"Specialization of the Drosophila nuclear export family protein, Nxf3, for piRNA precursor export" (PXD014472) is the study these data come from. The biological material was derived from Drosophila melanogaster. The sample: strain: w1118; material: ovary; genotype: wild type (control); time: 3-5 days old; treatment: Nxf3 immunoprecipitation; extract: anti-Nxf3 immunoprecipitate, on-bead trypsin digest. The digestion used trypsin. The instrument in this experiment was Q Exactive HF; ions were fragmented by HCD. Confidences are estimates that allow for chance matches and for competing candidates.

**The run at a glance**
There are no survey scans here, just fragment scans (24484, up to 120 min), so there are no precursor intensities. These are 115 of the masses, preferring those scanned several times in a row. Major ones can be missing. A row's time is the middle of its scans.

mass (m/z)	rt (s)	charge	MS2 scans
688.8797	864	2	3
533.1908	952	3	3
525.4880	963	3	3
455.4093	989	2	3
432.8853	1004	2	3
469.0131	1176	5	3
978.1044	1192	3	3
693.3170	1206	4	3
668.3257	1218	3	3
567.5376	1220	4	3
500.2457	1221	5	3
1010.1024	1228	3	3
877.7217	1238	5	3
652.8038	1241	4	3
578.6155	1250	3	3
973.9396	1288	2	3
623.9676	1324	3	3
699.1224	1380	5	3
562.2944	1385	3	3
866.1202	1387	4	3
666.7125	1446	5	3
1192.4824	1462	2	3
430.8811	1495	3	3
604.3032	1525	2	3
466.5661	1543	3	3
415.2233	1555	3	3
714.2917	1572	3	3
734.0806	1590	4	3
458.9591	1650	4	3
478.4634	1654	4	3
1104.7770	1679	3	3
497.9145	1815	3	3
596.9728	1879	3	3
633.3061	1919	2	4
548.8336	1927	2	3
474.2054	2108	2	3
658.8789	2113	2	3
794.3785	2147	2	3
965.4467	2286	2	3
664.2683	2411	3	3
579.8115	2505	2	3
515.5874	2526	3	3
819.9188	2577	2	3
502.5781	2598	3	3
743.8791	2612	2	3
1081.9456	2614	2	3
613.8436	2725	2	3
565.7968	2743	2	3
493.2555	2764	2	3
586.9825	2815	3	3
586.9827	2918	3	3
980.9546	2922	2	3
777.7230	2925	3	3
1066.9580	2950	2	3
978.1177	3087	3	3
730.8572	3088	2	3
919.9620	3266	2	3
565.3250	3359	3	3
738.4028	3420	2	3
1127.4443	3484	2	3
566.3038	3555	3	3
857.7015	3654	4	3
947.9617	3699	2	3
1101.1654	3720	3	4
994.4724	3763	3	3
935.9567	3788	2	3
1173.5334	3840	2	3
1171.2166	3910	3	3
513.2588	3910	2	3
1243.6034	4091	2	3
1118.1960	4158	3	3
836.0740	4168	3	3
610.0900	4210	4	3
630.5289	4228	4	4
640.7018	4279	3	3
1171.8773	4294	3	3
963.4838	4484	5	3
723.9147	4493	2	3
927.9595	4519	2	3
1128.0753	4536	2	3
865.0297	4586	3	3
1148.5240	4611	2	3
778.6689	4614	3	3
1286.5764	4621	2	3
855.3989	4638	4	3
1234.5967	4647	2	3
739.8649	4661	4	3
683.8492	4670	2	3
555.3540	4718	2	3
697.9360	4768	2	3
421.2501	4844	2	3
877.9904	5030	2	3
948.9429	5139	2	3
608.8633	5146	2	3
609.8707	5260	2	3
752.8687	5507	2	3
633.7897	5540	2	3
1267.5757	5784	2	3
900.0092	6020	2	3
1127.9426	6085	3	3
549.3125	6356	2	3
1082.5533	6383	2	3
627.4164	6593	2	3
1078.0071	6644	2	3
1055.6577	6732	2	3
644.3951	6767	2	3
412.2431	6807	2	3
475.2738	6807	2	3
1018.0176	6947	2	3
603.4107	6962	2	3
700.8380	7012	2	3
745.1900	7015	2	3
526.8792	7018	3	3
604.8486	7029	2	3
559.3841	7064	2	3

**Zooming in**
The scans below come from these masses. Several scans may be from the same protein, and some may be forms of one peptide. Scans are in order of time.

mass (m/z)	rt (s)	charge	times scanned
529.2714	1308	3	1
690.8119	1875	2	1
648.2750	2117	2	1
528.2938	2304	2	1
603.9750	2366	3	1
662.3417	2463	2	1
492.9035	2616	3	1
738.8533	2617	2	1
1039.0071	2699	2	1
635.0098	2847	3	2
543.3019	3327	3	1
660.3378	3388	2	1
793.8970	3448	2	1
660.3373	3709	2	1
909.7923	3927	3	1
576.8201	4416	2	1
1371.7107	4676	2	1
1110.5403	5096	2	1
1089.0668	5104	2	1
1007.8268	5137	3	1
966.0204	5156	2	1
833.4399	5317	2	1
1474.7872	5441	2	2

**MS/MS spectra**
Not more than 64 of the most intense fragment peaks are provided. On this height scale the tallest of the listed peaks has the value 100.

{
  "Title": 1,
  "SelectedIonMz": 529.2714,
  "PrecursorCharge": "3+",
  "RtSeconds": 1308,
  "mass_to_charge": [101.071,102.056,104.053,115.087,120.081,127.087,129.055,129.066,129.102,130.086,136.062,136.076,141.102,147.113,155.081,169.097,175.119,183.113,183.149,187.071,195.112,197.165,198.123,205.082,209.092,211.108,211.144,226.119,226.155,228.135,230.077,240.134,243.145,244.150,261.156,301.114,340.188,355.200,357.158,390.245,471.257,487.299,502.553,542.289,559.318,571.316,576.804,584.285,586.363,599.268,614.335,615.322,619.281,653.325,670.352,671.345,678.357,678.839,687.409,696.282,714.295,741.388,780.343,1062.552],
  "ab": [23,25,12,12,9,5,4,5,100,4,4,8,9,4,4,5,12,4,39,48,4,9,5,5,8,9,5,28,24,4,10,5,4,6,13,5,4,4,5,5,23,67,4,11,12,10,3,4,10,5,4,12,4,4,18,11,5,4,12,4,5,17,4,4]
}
Peak assignments: y1 = 175.12, y3 = 390.25, y4 = 487.30, y4 2+ = 244.15, y5 = 586.36, y6 = 687.41, y12 2+ = 615.32, b3 = 357.16, y13-H2O 2+ = 670.35, b8-H2O = 780.34, int PAA = 240.13, imm Q = 101.07, imm M = 104.05
Candidate sequences:
1) MPQPAADSTTVPSKR (prob. 90%)

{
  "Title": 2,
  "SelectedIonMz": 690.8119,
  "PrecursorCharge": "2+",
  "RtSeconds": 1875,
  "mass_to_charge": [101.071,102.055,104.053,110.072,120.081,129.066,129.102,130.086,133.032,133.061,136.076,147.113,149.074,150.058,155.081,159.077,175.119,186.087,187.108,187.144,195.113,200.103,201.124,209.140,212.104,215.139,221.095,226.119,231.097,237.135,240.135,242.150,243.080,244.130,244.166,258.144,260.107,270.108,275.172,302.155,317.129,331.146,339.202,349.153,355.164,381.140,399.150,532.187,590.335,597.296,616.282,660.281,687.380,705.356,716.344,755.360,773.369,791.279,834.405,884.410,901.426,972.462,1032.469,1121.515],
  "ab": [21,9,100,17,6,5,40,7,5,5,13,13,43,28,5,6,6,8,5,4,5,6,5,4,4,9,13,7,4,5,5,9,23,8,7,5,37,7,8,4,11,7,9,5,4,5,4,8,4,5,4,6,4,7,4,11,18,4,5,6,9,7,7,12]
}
Peak assignments: y1 = 150.06, y2 = 221.10, y3 = 349.15, y5 = 590.34, y6 = 705.36, y7 = 834.41, y10 = 1121.52, b2 = 260.11, b3 = 317.13, b7 = 791.28, b9 = 1032.47, b11 2+ = 616.28, y3-H2O = 331.15, b2-NH3 = 243.08, imm Q = 101.07, imm E = 102.06, imm M = 104.05
Candidate sequences:
1) MQGTEEDKIQAM (prob. 99%)

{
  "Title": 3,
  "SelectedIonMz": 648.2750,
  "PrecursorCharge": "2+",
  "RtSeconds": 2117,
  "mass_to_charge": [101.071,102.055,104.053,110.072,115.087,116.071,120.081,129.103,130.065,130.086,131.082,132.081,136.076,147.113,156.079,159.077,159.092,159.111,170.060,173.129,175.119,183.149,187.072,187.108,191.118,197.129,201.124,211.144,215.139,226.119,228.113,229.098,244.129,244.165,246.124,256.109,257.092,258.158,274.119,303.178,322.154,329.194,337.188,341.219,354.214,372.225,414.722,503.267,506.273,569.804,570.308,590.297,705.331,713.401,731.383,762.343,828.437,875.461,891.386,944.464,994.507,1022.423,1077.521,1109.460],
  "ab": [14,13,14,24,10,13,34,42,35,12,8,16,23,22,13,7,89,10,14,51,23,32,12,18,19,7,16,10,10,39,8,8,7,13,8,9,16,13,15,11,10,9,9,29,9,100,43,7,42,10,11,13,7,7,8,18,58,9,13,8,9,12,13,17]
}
Peak assignments: y1 = 147.11, y3 = 372.23, y4 = 503.27, y5 = 590.30, y6 = 705.33, y7 = 762.34, y8 = 891.39, y9 = 1022.42, y10 = 1109.46, b2 = 274.12, y1-H2O = 129.10, y1-NH3 = 130.09, y3-H2O = 354.21, b2-H2O = 256.11, a2 = 246.12, imm Q = 101.07, imm E = 102.06, imm M = 104.05, imm W = 159.09
Candidate sequences:
1) WSMEGDSMPQK (prob. 99%)

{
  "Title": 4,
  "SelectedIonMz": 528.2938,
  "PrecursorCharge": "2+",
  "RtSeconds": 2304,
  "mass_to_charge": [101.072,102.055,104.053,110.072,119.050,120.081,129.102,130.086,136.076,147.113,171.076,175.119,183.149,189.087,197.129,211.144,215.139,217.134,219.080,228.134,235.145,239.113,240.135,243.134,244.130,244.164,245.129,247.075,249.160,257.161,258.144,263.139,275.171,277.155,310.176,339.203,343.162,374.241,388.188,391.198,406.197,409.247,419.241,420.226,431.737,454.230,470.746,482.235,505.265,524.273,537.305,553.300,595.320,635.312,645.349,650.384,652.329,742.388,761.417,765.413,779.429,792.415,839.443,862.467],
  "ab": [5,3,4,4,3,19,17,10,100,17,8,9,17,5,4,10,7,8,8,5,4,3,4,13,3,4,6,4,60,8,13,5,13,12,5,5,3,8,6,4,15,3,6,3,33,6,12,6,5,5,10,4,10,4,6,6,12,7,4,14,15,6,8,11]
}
Peak assignments: y1 = 147.11, y2 = 275.17, y3 = 374.24, y4 = 537.31, y5 = 650.38, y6 = 779.43, b2 = 277.16, b3 = 406.20, y1-H2O = 129.10, y1-NH3 = 130.09, y2-H2O = 257.16, y2-NH3 = 258.14, y6-H2O = 761.42, b3-H2O = 388.19, a2 = 249.16, int IE-CO = 215.14, int VQ = 228.13, int YV-CO = 235.15, int IE = 243.13, int YV = 263.14, int YVQ = 391.20, int EIYV = 505.27, imm Q = 101.07, imm E = 102.06, imm Y = 136.08
Candidate sequences:
1) YIEIYVQK (prob. 99%)

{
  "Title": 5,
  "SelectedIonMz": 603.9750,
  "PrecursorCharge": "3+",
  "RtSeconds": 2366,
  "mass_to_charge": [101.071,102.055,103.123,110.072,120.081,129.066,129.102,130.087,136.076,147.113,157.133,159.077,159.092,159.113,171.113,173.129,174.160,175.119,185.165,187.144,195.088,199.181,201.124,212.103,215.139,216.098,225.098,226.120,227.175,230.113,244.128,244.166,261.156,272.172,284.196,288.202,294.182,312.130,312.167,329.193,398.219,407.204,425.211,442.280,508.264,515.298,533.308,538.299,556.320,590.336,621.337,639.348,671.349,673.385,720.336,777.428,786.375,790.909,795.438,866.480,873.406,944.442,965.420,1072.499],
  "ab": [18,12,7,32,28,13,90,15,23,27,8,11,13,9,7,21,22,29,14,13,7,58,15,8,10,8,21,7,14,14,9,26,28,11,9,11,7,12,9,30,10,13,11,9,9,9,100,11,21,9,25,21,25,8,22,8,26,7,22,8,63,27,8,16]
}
Peak assignments: y1 = 175.12, y2 = 272.17, y3 = 329.19, y4 = 442.28, y5 = 556.32, y6 = 671.35, y7 = 786.38, y8 = 873.41, y9 = 944.44, y11 = 1072.50, b2 = 225.10, b3 = 312.13, b4 = 425.21, b5 = 538.30, b6 = 639.35, b8 = 795.44, b8 2+ = 398.22, b9 = 866.48, y3-NH3 = 312.17, b4-H2O = 407.20, b6-H2O = 621.34, b8-H2O = 777.43, int AAS-H2O = 212.10, int AAS = 230.11, imm H = 110.07
Candidate sequences:
1) SHSILTVGAASDDNLGPR (prob. 99%)

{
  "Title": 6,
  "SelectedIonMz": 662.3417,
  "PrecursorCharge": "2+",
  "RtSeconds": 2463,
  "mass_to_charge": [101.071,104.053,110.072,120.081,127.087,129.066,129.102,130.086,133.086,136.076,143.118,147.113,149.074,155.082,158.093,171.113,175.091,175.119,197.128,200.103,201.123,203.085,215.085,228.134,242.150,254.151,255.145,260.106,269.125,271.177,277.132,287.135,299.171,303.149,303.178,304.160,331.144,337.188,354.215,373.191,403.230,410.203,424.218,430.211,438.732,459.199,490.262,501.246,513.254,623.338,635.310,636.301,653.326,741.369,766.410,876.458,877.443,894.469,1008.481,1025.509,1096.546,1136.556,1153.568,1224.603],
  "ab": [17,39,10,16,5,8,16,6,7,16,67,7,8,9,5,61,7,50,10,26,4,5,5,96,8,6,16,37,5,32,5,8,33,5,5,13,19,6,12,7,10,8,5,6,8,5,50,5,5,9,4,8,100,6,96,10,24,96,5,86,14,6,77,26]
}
Peak assignments: y1 = 175.12, y2 = 304.16, y3 = 403.23, y4 = 490.26, y5 = 653.33, y6 = 766.41, y7 = 894.47, y8 = 1025.51, y8 2+ = 513.25, y9 = 1096.55, y10 = 1153.57, y11 = 1224.60, b2 = 171.11, b3 = 228.13, b4 = 299.17, b5 = 430.21, y1-NH3 = 158.09, y2-NH3 = 287.14, y5-H2O = 635.31, y5-NH3 = 636.30, y7-H2O = 876.46, y7-NH3 = 877.44, y7-H2O 2+ = 438.73, y8-NH3 = 1008.48, a2 = 143.12, a4 = 271.18, int AG = 129.07, int AM-CO = 175.09, int AGA = 200.10, int AM = 203.09, int QL = 242.15, int MQ = 260.11, int AMQ = 331.14, int MQL = 373.19, imm Q = 101.07, imm M = 104.05, imm Y = 136.08
Candidate sequences:
1) VAGAMQLYSVER (prob. 99%)

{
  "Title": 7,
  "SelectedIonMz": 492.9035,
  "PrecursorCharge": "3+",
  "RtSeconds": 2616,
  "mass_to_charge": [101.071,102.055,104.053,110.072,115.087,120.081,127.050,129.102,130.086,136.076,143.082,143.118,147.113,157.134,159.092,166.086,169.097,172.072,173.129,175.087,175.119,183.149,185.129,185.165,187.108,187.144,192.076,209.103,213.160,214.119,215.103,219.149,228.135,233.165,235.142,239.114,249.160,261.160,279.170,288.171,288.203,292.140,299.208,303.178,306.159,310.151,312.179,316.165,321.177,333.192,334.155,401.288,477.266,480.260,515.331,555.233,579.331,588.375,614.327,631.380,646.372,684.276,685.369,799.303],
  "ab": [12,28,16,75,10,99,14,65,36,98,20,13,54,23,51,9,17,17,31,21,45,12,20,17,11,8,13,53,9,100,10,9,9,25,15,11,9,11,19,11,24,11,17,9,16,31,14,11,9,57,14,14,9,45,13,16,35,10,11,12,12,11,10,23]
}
Peak assignments: y1 = 147.11, y2 = 333.19, y3 = 480.26, y4 = 579.33, b2 = 209.10, b3 = 310.15, b5 = 555.23, b6 = 684.28, b7 = 799.30, y1-H2O = 129.10, y1-NH3 = 130.09, y2-NH3 = 316.17, b3-H2O = 292.14, imm E = 102.06, imm M = 104.05, imm H = 110.07, imm F = 120.08, imm W = 159.09
Candidate sequences:
1) AHTMNEDVVFWK (prob. 99%)

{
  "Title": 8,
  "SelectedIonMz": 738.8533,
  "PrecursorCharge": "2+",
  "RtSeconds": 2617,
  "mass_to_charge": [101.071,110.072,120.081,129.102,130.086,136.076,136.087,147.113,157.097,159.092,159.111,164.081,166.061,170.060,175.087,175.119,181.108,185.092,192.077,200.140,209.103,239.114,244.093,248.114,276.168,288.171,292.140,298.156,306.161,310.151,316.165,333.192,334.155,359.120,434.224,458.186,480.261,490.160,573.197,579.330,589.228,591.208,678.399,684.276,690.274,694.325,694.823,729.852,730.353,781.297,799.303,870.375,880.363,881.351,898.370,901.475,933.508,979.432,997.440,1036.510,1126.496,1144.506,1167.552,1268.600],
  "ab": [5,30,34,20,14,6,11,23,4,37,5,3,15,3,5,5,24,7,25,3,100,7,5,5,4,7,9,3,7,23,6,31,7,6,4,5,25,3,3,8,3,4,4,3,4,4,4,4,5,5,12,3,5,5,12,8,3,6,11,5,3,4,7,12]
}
Same neutral mass as scan 7, at another charge and at about the same time. Recurring here: that scan's b2, b3, b6, b7, y1, y2, y3 and y4.
Peak assignments: y1 = 147.11, y2 = 333.19, y3 = 480.26, y4 = 579.33, y5 = 678.40, y8 = 1036.51, y9 = 1167.55, y10 = 1268.60, b2 = 209.10, b3 = 310.15, b6 = 684.28, b7 = 799.30, b8 = 898.37, b9 = 997.44, b10 = 1144.51, y1-H2O = 129.10, y1-NH3 = 130.09, y2-NH3 = 316.17, y11-H2O 2+ = 694.33, y11-NH3 2+ = 694.82, b3-H2O = 292.14, b7-H2O = 781.30, b8-H2O = 880.36, b8-NH3 = 881.35, b9-H2O = 979.43, b10-H2O = 1126.50, a2 = 181.11, a8 = 870.38, precursor-H2O 2+ = 729.85, int HT = 239.11, int NE = 244.09, int FW-CO = 306.16, int FW = 334.16, int NED = 359.12, int NEDV = 458.19, int MNED = 490.16, imm H = 110.07, imm F = 120.08, imm W = 159.09, precursor-H2O 2+ M+1 = 730.35
Candidate sequences:
1) AHTMNEDVVFWK (prob. 99%)

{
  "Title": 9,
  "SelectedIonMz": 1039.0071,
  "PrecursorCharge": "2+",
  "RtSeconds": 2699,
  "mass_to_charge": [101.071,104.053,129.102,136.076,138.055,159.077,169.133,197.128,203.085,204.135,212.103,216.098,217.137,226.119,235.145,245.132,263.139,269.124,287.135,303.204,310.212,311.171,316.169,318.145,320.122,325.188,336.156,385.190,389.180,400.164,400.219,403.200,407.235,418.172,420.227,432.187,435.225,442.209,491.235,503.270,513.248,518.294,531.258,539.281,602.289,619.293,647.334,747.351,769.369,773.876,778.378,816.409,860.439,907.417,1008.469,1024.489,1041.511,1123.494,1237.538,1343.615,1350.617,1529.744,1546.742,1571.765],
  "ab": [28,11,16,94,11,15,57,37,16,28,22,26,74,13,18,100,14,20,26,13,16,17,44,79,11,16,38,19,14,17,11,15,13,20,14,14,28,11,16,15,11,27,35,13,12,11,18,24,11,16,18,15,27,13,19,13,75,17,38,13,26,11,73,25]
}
Peak assignments: y2 = 204.14, y3 = 303.20, y5 = 518.29, y6 = 647.33, y7 = 778.38, y8 = 907.42, y9 = 1008.47, y10 = 1123.49, y11 = 1237.54, y12 = 1350.62, y14 = 1546.74, y14 2+ = 773.88, b2 = 245.13, b3 = 316.17, b4 = 403.20, b5 = 531.26, y1-H2O = 129.10, y4-NH3 = 400.22, b4-H2O = 385.19, b5-H2O = 513.25, a2 = 217.14, int ASQ-H2O = 269.12, int ASQ = 287.14, int PVI = 310.21, int QPV = 325.19, int MASQ = 418.17, int PVIND = 539.28, imm Q = 101.07, imm M = 104.05
Candidate sequences:
1) IMASQPVINDTEMETNVGK (prob. 99%)

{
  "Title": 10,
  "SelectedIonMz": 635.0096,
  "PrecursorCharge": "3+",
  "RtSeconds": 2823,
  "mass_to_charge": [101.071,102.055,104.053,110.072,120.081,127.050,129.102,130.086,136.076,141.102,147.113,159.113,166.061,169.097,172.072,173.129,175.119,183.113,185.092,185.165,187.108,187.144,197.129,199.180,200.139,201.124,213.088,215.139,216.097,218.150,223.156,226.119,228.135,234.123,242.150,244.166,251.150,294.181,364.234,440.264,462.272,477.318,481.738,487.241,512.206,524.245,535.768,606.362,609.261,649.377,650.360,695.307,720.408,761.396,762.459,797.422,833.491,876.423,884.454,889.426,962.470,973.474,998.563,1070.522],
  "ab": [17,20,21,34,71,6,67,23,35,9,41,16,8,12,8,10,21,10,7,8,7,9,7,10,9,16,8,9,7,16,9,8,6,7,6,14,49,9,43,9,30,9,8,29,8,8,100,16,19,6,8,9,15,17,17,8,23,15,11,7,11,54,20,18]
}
Peak assignments: y1 = 147.11, y2 = 218.15, y3 2+ = 183.11, y4 = 462.27, y7 = 761.40, y8 = 876.42, y9 = 973.47, y9 2+ = 487.24, y10 = 1070.52, y10 2+ = 535.77, b2 = 251.15, b3 = 364.23, b4 = 477.32, b5 = 606.36, b7 = 762.46, b8 = 833.49, y1-H2O = 129.10, y1-NH3 = 130.09, y2-H2O = 200.14, y2-NH3 = 201.12, a2 = 223.16, int AP-CO = 141.10, int AP = 169.10, int GN = 172.07, int PN(deam)-CO = 185.09, int PN(deam) = 213.09, int QP = 226.12, int VGA = 228.14, int PPN(deam)GNQ = 609.26, imm Q = 101.07, imm E = 102.06, imm H = 110.07, imm F = 120.08
Candidate sequences:
1) LHIIEVGAPPN(deam)GNQPFAK (prob. 98%)

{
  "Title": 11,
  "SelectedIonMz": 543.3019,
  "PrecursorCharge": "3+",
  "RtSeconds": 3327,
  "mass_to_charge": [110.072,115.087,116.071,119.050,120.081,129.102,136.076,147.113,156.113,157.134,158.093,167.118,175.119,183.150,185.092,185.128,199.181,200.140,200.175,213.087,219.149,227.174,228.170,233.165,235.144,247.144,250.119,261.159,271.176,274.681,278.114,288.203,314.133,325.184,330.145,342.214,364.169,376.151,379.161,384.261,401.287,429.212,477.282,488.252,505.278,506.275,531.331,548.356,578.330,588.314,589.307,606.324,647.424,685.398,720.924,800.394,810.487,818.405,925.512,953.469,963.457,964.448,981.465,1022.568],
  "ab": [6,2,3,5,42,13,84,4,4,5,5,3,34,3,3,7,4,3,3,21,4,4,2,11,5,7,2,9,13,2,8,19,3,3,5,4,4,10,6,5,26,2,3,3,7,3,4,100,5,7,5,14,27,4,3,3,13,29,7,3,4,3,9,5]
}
Peak assignments: y1 = 175.12, y2 = 288.20, y3 = 401.29, y4 = 548.36, y4 2+ = 274.68, y5 = 647.42, y6 = 810.49, y7 = 925.51, y8 = 1022.57, b2 = 228.17, b3 = 342.21, b4 = 505.28, b5 = 606.32, b7 = 818.41, b8 = 981.47, y1-NH3 = 158.09, y2-NH3 = 271.18, y3-NH3 = 384.26, y4-NH3 = 531.33, b3-NH3 = 325.18, b4-NH3 = 488.25, b5-H2O = 588.31, b7-H2O = 800.39, b8-H2O = 963.46, b8-NH3 = 964.45, a2 = 200.18, a4 = 477.28, a5 = 578.33, a8 = 953.47, int PD-CO = 185.09, int LL-CO = 199.18, int PD = 213.09, int VF-CO = 219.15, int LL = 227.17, int FL-CO = 233.17, int VF = 247.14, int NY-CO = 250.12, int FL = 261.16, int NY = 278.11, int TPD = 314.13, int PDY = 376.15, int NYT = 379.16, imm F = 120.08, imm Y = 136.08
Candidate sequences:
1) KVNYTPDYVFLLR (prob. 99%)

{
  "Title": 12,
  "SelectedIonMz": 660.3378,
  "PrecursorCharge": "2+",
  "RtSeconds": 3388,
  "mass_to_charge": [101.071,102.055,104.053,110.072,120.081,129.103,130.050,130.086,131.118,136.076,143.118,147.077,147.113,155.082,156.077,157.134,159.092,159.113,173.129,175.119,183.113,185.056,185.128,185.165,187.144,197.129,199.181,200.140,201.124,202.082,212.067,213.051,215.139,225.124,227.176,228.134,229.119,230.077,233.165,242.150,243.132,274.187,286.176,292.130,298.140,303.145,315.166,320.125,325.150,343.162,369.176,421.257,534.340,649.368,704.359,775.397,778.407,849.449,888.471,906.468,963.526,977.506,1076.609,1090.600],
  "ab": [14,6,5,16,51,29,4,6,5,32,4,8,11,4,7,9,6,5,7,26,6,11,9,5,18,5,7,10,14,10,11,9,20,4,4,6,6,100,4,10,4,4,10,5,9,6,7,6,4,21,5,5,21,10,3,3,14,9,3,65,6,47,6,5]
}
Peak assignments: y1 = 175.12, y2 = 274.19, y3 = 421.26, y4 = 534.34, y5 = 649.37, y6 = 778.41, y7 = 849.45, y8 = 906.47, y9 = 977.51, y10 = 1090.60, b2 = 230.08, b3 = 343.16, b2-H2O = 212.07, b2-NH3 = 213.05, b3-H2O = 325.15, a2 = 202.08, a3 = 315.17, int LA-CO = 157.13, int LA = 185.13, int NL-CO = 200.14, int DL-CO = 201.12, int NL = 228.13, int DL = 229.12, int LAG = 242.15, imm E = 102.06, imm F = 120.08
Candidate sequences:
1) N(deam)NLAGAEDLFVR (prob. 50%)
2) NN(deam)LAGAEDLFVR (prob. 50%)

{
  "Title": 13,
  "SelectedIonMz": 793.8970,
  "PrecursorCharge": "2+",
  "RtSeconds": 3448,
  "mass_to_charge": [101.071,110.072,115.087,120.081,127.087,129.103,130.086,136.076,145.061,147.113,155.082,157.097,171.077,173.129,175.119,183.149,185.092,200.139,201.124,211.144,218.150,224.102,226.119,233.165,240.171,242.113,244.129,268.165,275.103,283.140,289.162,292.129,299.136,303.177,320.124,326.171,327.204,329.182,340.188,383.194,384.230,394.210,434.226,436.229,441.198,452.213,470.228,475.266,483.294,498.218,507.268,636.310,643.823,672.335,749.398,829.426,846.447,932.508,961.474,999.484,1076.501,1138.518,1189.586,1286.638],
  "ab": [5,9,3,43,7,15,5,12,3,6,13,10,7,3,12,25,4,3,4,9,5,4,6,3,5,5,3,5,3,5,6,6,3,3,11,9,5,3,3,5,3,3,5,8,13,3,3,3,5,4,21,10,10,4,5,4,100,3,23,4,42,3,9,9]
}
Peak assignments: y1 = 175.12, y2 = 289.16, y3 = 436.23, y4 = 507.27, y5 = 636.31, y6 = 749.40, y7 = 846.45, y8 = 961.47, y9 = 1076.50, y10 = 1189.59, y11 = 1286.64, y11 2+ = 643.82, y12 2+ = 672.34, b2 = 157.10, b3 = 244.13, y7-NH3 = 829.43, b3-H2O = 226.12, b4-H2O = 283.14, a2 = 129.10, int GP-CO = 127.09, int GS = 145.06, int GP = 155.08, int PI-CO = 183.15, int PI = 211.14, int SGP-H2O = 224.10, int SGP = 242.11, int GPI = 268.17, int GSGP = 299.14, int PID = 326.17, int PLE = 340.19, int GPID = 383.19, int PIDD = 441.20, imm F = 120.08
Candidate sequences:
1) VGSGPIDDPLEAFNR (prob. 99%)

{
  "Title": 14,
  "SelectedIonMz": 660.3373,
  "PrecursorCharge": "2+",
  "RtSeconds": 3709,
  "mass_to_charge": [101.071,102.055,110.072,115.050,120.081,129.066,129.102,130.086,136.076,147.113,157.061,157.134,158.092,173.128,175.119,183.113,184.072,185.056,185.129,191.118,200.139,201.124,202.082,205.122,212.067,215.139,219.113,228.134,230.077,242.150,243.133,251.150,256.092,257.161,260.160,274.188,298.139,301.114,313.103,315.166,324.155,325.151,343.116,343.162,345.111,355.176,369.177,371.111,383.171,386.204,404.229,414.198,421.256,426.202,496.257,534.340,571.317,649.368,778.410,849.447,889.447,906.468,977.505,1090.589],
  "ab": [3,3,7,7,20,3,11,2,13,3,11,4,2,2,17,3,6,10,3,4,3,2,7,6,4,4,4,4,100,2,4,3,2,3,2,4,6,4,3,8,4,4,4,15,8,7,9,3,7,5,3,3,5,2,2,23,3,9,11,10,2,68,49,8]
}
Peak assignments: y1 = 175.12, y2 = 274.19, y3 = 421.26, y4 = 534.34, y5 = 649.37, y6 = 778.41, y7 = 849.45, y8 = 906.47, y9 = 977.51, y10 = 1090.59, b2 = 230.08, b3 = 343.16, b4 = 414.20, y1-NH3 = 158.09, y2-NH3 = 257.16, y3-NH3 = 404.23, y8-NH3 = 889.45, b2-H2O = 212.07, b3-H2O = 325.15, a2 = 202.08, a3 = 315.17, a4 = 386.20, int AG-CO = 101.07, int AG = 129.07, int LA-CO = 157.13, int LA = 185.13, int LAG = 242.15, imm E = 102.06, imm F = 120.08
Candidate sequences:
1) NN(deam)LAGAEDLFVR (prob. 75%)
2) N(deam)NLAGAEDLFVR (prob. 25%)

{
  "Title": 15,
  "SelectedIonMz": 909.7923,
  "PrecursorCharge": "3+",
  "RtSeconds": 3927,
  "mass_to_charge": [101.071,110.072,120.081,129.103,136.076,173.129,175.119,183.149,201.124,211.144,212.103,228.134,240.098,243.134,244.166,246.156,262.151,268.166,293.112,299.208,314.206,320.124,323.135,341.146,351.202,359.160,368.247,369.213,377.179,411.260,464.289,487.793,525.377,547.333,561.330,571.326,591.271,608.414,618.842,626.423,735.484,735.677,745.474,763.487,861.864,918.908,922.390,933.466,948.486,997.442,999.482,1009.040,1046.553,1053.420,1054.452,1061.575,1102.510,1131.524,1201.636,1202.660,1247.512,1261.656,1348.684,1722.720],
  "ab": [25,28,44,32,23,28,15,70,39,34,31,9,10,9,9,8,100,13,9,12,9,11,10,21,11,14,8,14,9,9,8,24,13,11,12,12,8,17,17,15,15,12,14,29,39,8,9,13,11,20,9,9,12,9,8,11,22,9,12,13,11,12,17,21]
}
Peak assignments: y1 = 175.12, y2 = 246.16, y5 = 591.27, y8 = 922.39, y11 = 1247.51, y15 = 1722.72, y15 2+ = 861.86, y18 2+ = 997.44, y20 2+ = 1102.51, b2 = 201.12, b3 = 314.21, b4 = 411.26, a2 = 173.13, int PIG = 268.17, int PIGT = 369.21, imm Q = 101.07, imm H = 110.07, imm Y = 136.08
Candidate sequences:
1) SLLPLPIGTLPSYQGHMMAESEEAR (prob. 99%)
Probable co-eluting peptide: ETQLSAEIELLETDTK, 2+, precursor 910.47. Ions: y8 = 948.49, y9 = 1061.58, y11 = 1261.66, y12 = 1348.68

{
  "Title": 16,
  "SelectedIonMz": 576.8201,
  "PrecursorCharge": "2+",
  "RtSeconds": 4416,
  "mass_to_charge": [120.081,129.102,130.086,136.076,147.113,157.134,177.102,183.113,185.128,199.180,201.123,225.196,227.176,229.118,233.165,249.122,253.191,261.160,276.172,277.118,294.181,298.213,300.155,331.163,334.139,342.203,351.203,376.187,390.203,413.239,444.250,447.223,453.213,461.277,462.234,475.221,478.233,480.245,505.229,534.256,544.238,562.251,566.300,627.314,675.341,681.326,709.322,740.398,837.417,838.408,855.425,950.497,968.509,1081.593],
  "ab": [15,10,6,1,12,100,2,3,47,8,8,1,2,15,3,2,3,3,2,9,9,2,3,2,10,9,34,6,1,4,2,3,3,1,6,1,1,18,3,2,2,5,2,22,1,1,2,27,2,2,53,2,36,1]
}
Peak assignments: y1 = 147.11, y2 = 294.18, y3 = 351.20, y4 = 480.25, y5 = 627.31, y6 = 740.40, y7 = 855.43, y8 = 968.51, y9 = 1081.59, b2 = 185.13, b3 = 298.21, b4 = 413.24, y1-H2O = 129.10, y1-NH3 = 130.09, y2-H2O = 276.17, y4-H2O = 462.23, y7-H2O = 837.42, y8-H2O = 950.50, a2 = 157.13, int LI-CO = 199.18, int ID-CO = 201.12, int LI = 227.18, int ID = 229.12, int LF-CO = 233.17, int FE-CO = 249.12, int LF = 261.16, int FE = 277.12, int FEG = 334.14, int LID = 342.20, int DLF = 376.19, int LFE = 390.20, int LFEG = 447.22, int DLFE = 505.23, imm F = 120.08
Candidate sequences:
1) ALIDLFEGFK (prob. 99%)

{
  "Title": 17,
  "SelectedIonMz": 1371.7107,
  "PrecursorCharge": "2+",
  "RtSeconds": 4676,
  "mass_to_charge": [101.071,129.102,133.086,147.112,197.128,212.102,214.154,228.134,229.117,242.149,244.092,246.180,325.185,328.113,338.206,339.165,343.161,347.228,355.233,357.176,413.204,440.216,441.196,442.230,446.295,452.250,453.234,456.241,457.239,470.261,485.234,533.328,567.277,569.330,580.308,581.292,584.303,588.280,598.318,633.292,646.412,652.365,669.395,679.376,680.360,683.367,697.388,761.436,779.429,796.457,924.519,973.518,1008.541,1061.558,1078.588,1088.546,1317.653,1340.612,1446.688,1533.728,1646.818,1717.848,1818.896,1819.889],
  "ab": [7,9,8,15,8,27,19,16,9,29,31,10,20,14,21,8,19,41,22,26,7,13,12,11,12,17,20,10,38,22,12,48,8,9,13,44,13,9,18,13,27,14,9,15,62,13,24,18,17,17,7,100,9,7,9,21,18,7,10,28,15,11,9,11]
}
Peak assignments: y1 = 147.11, y2 = 246.18, y3 = 347.23, y4 = 446.30, y5 = 533.33, y6 = 646.41, y7 = 761.44, y9 = 973.52, y10 = 1088.55, y12 = 1317.65, y13 = 1446.69, y14 = 1533.73, y15 = 1646.82, y16 = 1717.85, y17 = 1818.90, b2 = 242.15, b3 = 355.23, b4 = 470.26, b5 = 598.32, b6 = 697.39, b7 = 796.46, b8 = 924.52, y1-H2O = 129.10, b3-NH3 = 338.21, b4-H2O = 452.25, b4-NH3 = 453.23, b5-H2O = 580.31, b5-NH3 = 581.29, b6-H2O = 679.38, b6-NH3 = 680.36, b7-NH3 = 779.43, b9-NH3 = 1008.54, b10-H2O = 1078.59, a1 = 101.07, a2 = 214.15, a6 = 669.40, int QV = 228.13, int ID = 229.12, int DQ = 244.09, int DPD = 328.11, int DQV = 343.16, int IDQ = 357.18, int PDDI = 441.20, int DQVV = 442.23, int IDQV = 456.24, y17 M+1 = 1819.89
Candidate sequences:
1) QLIDQVVQTALSETQDPDDISVTVK (prob. 99%)

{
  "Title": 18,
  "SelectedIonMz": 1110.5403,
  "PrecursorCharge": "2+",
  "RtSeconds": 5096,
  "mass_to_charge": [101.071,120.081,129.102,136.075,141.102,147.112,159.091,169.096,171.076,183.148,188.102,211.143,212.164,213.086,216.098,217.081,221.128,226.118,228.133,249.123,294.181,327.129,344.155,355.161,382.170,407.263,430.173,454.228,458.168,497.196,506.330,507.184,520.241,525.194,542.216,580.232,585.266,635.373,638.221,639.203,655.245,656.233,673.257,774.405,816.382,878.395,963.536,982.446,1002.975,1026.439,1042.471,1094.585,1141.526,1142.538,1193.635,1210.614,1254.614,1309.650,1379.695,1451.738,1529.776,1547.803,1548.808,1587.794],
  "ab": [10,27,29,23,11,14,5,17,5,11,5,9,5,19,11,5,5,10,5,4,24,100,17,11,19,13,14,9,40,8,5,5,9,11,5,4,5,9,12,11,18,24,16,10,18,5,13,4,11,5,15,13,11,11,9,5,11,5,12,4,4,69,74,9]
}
Peak assignments: y1 = 147.11, y2 = 294.18, y3 = 407.26, y4 = 506.33, y5 = 635.37, y8 = 963.54, y9 = 1094.59, y14 = 1547.80, y14 2+ = 774.41, b2 = 216.10, b5 = 542.22, b6 = 673.26, y1-H2O = 129.10, b5-NH3 = 525.19, b6-H2O = 655.25, b6-NH3 = 656.23, a2 = 188.10, int PAG = 226.12, int PDN = 327.13, int PAGE = 355.16, int PAGEV = 454.23, int PDNM = 458.17, int PAGEVM = 585.27, imm F = 120.08, y14 M+1 = 1548.81
Candidate sequences:
1) NTPDNMPAGEVMNTLEVIFK (prob. 99%)

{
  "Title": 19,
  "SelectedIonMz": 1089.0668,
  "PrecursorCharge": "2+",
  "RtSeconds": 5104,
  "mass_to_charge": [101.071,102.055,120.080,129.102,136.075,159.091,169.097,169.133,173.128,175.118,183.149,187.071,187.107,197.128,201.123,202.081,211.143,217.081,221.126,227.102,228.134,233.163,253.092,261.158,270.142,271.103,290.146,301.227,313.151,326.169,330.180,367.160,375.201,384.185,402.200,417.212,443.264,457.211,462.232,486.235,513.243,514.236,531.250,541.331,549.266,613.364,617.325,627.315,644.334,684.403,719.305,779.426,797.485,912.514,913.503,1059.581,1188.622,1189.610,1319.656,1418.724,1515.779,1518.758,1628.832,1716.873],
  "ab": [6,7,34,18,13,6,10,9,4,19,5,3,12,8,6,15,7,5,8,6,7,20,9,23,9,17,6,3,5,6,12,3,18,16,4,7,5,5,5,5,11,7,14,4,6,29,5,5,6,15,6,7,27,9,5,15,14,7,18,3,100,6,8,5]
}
Peak assignments: y1 = 175.12, y2 = 290.15, y5 = 613.36, y6 = 684.40, y7 = 797.49, y8 = 912.51, y9 = 1059.58, y10 = 1188.62, y11 = 1319.66, y12 = 1418.72, y13 = 1515.78, b2 = 261.16, b3 = 375.20, b4 = 462.23, b5 = 549.27, b5-H2O = 531.25, b6-H2O = 644.33, a2 = 233.16, int AP = 169.10, int PV-CO = 169.13, int SL-CO = 173.13, int LP-CO = 183.15, int PV = 197.13, int SL = 201.12, int NS = 202.08, int LP = 211.14, int IN = 228.13, int INSS = 402.20, int PVME = 457.21, int PVMEFD = 719.31, imm E = 102.06, imm F = 120.08
Candidate sequences:
1) FINSSLPVMEFDLAPLLDR (prob. 99%)

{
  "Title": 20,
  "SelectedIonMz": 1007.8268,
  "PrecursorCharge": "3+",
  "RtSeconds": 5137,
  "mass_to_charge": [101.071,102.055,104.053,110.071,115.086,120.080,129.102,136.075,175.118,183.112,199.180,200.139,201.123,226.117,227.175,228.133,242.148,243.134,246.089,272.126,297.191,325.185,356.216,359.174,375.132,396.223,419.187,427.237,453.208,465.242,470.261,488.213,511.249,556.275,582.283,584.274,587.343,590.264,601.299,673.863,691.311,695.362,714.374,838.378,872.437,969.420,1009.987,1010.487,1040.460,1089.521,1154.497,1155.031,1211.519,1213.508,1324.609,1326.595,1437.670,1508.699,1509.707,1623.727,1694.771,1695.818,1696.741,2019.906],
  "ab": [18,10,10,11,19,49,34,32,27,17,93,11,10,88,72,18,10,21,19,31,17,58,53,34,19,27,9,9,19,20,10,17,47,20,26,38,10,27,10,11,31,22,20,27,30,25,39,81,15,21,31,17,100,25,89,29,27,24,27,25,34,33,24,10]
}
Peak assignments: y1 = 175.12, y3 = 453.21, y4 = 590.26, y5 = 691.31, y6 = 838.38, y7 = 969.42, y8 = 1040.46, y9 = 1154.50, y10 = 1211.52, y11 = 1324.61, y12 = 1437.67, y14 = 1623.73, y15 = 1694.77, y18 2+ = 1009.99, b2 = 227.18, b3 = 356.22, b5 = 601.30, b6 = 714.37, b5-NH3 = 584.27, a2 = 199.18, int NL-CO = 200.14, int PQ = 226.12, int NL = 228.13, int LE = 243.13, int MN = 246.09, int PQV = 325.19, int MNL = 359.17, int EMN = 375.13, int APQV = 396.22, int LEMN = 488.21, int PQVAD = 511.25, int PQVADA = 582.28, imm Q = 101.07, imm E = 102.06, imm M = 104.05, imm H = 110.07, imm F = 120.08, imm Y = 136.08, y18 2+ M+1 = 1010.49
Candidate sequences:
1) LLEMNLMSAPQVADAILGNAMFTHYDR (prob. 99%)

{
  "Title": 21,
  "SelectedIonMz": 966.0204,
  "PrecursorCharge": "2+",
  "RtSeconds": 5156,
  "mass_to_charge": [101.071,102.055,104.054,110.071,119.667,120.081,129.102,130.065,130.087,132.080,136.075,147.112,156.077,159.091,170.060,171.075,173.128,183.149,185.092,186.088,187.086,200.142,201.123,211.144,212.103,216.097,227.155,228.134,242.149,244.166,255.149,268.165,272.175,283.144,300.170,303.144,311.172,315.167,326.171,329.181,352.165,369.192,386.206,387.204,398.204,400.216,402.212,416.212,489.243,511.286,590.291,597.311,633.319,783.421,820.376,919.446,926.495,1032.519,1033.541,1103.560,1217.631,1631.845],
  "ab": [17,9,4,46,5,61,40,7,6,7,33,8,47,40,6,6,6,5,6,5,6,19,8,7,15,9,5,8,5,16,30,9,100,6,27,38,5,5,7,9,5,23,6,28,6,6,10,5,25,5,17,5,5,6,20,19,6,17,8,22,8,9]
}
Peak assignments: y1 = 156.08, y2 = 303.14, y3 = 402.21, y4 = 489.24, y5 = 590.29, y7 = 820.38, y8 = 919.45, y9 = 1032.52, y10 = 1103.56, y15 = 1631.85, b2 = 300.17, b3 = 387.20, b3-H2O = 369.19, b5-NH3 = 597.31, a2 = 272.18, int IS-CO = 173.13, int IS = 201.12, int NT = 216.10, int LN = 228.13, int LNT-H2O = 311.17, int SLN = 315.17, int LNT = 329.18, int NTLA = 400.22, int SLNT = 416.21, imm E = 102.06, imm H = 110.07, imm F = 120.08, imm W = 159.09
Candidate sequences:
1) WISLNTLALVTETSVFH (prob. 99%)

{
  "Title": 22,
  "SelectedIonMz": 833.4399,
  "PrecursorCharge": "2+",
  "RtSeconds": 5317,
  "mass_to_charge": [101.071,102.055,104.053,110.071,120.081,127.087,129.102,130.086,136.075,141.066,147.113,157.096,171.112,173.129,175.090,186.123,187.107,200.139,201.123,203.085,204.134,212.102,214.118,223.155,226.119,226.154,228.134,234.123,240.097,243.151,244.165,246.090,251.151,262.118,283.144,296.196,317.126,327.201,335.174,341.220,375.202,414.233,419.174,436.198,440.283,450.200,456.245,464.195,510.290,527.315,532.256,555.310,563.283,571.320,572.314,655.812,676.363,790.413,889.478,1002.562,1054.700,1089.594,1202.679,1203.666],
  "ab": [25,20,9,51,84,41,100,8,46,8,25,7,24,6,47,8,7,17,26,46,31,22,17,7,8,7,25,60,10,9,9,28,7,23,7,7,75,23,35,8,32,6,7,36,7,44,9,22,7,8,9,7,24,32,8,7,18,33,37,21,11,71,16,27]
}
Peak assignments: y1 = 147.11, y2 = 204.13, y3 = 335.17, y4 = 450.20, y5 = 563.28, y6 = 676.36, y7 = 790.41, y8 = 889.48, y9 = 1002.56, y10 = 1089.59, y11 = 1202.68, b2 = 203.09, b3 = 317.13, b4 = 464.20, y1-H2O = 129.10, y1-NH3 = 130.09, y2-H2O = 186.12, y2-NH3 = 187.11, a2 = 175.09, a4 = 436.20, int LS-CO = 173.13, int NL-CO = 200.14, int LS = 201.12, int VN = 214.12, int NL = 228.13, int NF-CO = 234.12, int MN = 246.09, int NF = 262.12, int IVN = 327.20, int NLL = 341.22, int NFL = 375.20, int SIVN = 414.23, int IVNL = 440.28, int NLLD = 456.25, imm M = 104.05, imm F = 120.08
Candidate sequences:
1) AMNFLSIVNLLDMGK (prob. 99%)

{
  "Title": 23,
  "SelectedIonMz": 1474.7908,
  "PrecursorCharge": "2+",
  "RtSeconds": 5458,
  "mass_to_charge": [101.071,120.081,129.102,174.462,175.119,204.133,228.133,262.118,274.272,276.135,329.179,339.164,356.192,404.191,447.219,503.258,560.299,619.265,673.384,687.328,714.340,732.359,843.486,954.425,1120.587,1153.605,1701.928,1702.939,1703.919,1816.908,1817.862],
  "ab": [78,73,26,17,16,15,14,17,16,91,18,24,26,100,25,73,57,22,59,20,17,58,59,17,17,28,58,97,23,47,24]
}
Peak assignments: y2 = 204.13, y4 = 447.22, y5 = 560.30, y6 = 673.38, y8 = 843.49, y10 = 1153.61, y15 = 1701.93, b2 = 276.14, b3 = 404.19, b4 = 503.26, b6 = 732.36, y1-H2O = 129.10, int QV = 228.13, int VQT = 329.18, int QQV = 356.19, imm Q = 101.07, imm F = 120.08, y15 M+1 = 1702.94
Candidate sequences:
1) FQQVQTPAGSTTPPLLQYFGILLDQGK selected as M+1 (prob. 90%)

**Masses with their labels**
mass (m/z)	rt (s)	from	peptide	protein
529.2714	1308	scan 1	MPQPAADSTTVPSKR	snama
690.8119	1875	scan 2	MQGTEEDKIQAM	snama
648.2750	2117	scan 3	WSMEGDSMPQK	Chc
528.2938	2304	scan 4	YIEIYVQK	Chc
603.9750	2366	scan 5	SHSILTVGAASDDNLGPR	snama
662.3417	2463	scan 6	VAGAMQLYSVER	Chc
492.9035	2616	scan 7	AHTMNEDVVFWK	Chc
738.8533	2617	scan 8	AHTMNEDVVFWK	Chc
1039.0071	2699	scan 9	IMASQPVINDTEMETNVGK	snama
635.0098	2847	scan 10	LHIIEVGAPPN(deam)GNQPFAK	Chc
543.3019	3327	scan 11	KVNYTPDYVFLLR	Chc
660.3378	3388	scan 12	N(deam)NLAGAEDLFVR (site uncertain)	Chc
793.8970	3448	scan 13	VGSGPIDDPLEAFNR	snama
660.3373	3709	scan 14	NN(deam)LAGAEDLFVR (site uncertain)	Chc
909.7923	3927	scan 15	SLLPLPIGTLPSYQGHMMAESEEAR	snama
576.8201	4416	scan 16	ALIDLFEGFK	Chc
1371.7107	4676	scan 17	QLIDQVVQTALSETQDPDDISVTVK	Chc
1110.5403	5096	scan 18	NTPDNMPAGEVMNTLEVIFK	LD21615p (Q9W4R1)
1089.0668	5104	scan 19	FINSSLPVMEFDLAPLLDR	LD21615p (Q9W4R1)
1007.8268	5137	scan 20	LLEMNLMSAPQVADAILGNAMFTHYDR	Chc
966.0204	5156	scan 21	WISLNTLALVTETSVFH	Chc
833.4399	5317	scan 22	AMNFLSIVNLLDMGK	LD21615p (Q9W4R1)
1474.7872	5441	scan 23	FQQVQTPAGSTTPPLLQYFGILLDQGK selected as M+1	Chc

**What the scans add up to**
- Scans 1, 2, 5, 9, 13 and 15: 6 peptides of Something that sticks like glue, isoform A (snama, Q9XZ21). These scans cover residues 111-122, 372-386, 427-451, 541-555, 787-805 and 903-920 of its 1231 residues.
- Scans 3, 4, 6, 7, 8, 10, 11, 12, 14, 16, 17, 20, 21 and 23: 12 peptides of Clathrin heavy chain (Chc, P29742). These scans cover residues 101-140, 177-188, 228-245, 355-366, 401-427, 508-520, 585-611, 698-707, 800-807 and 970-994 of its 1678 residues.
- Scans 18, 19 and 22: 3 peptides of LD21615p (Dmel\CG2875, Q9W4R1). These scans cover residues 48-67, 190-204 and 437-455 of its 497 residues.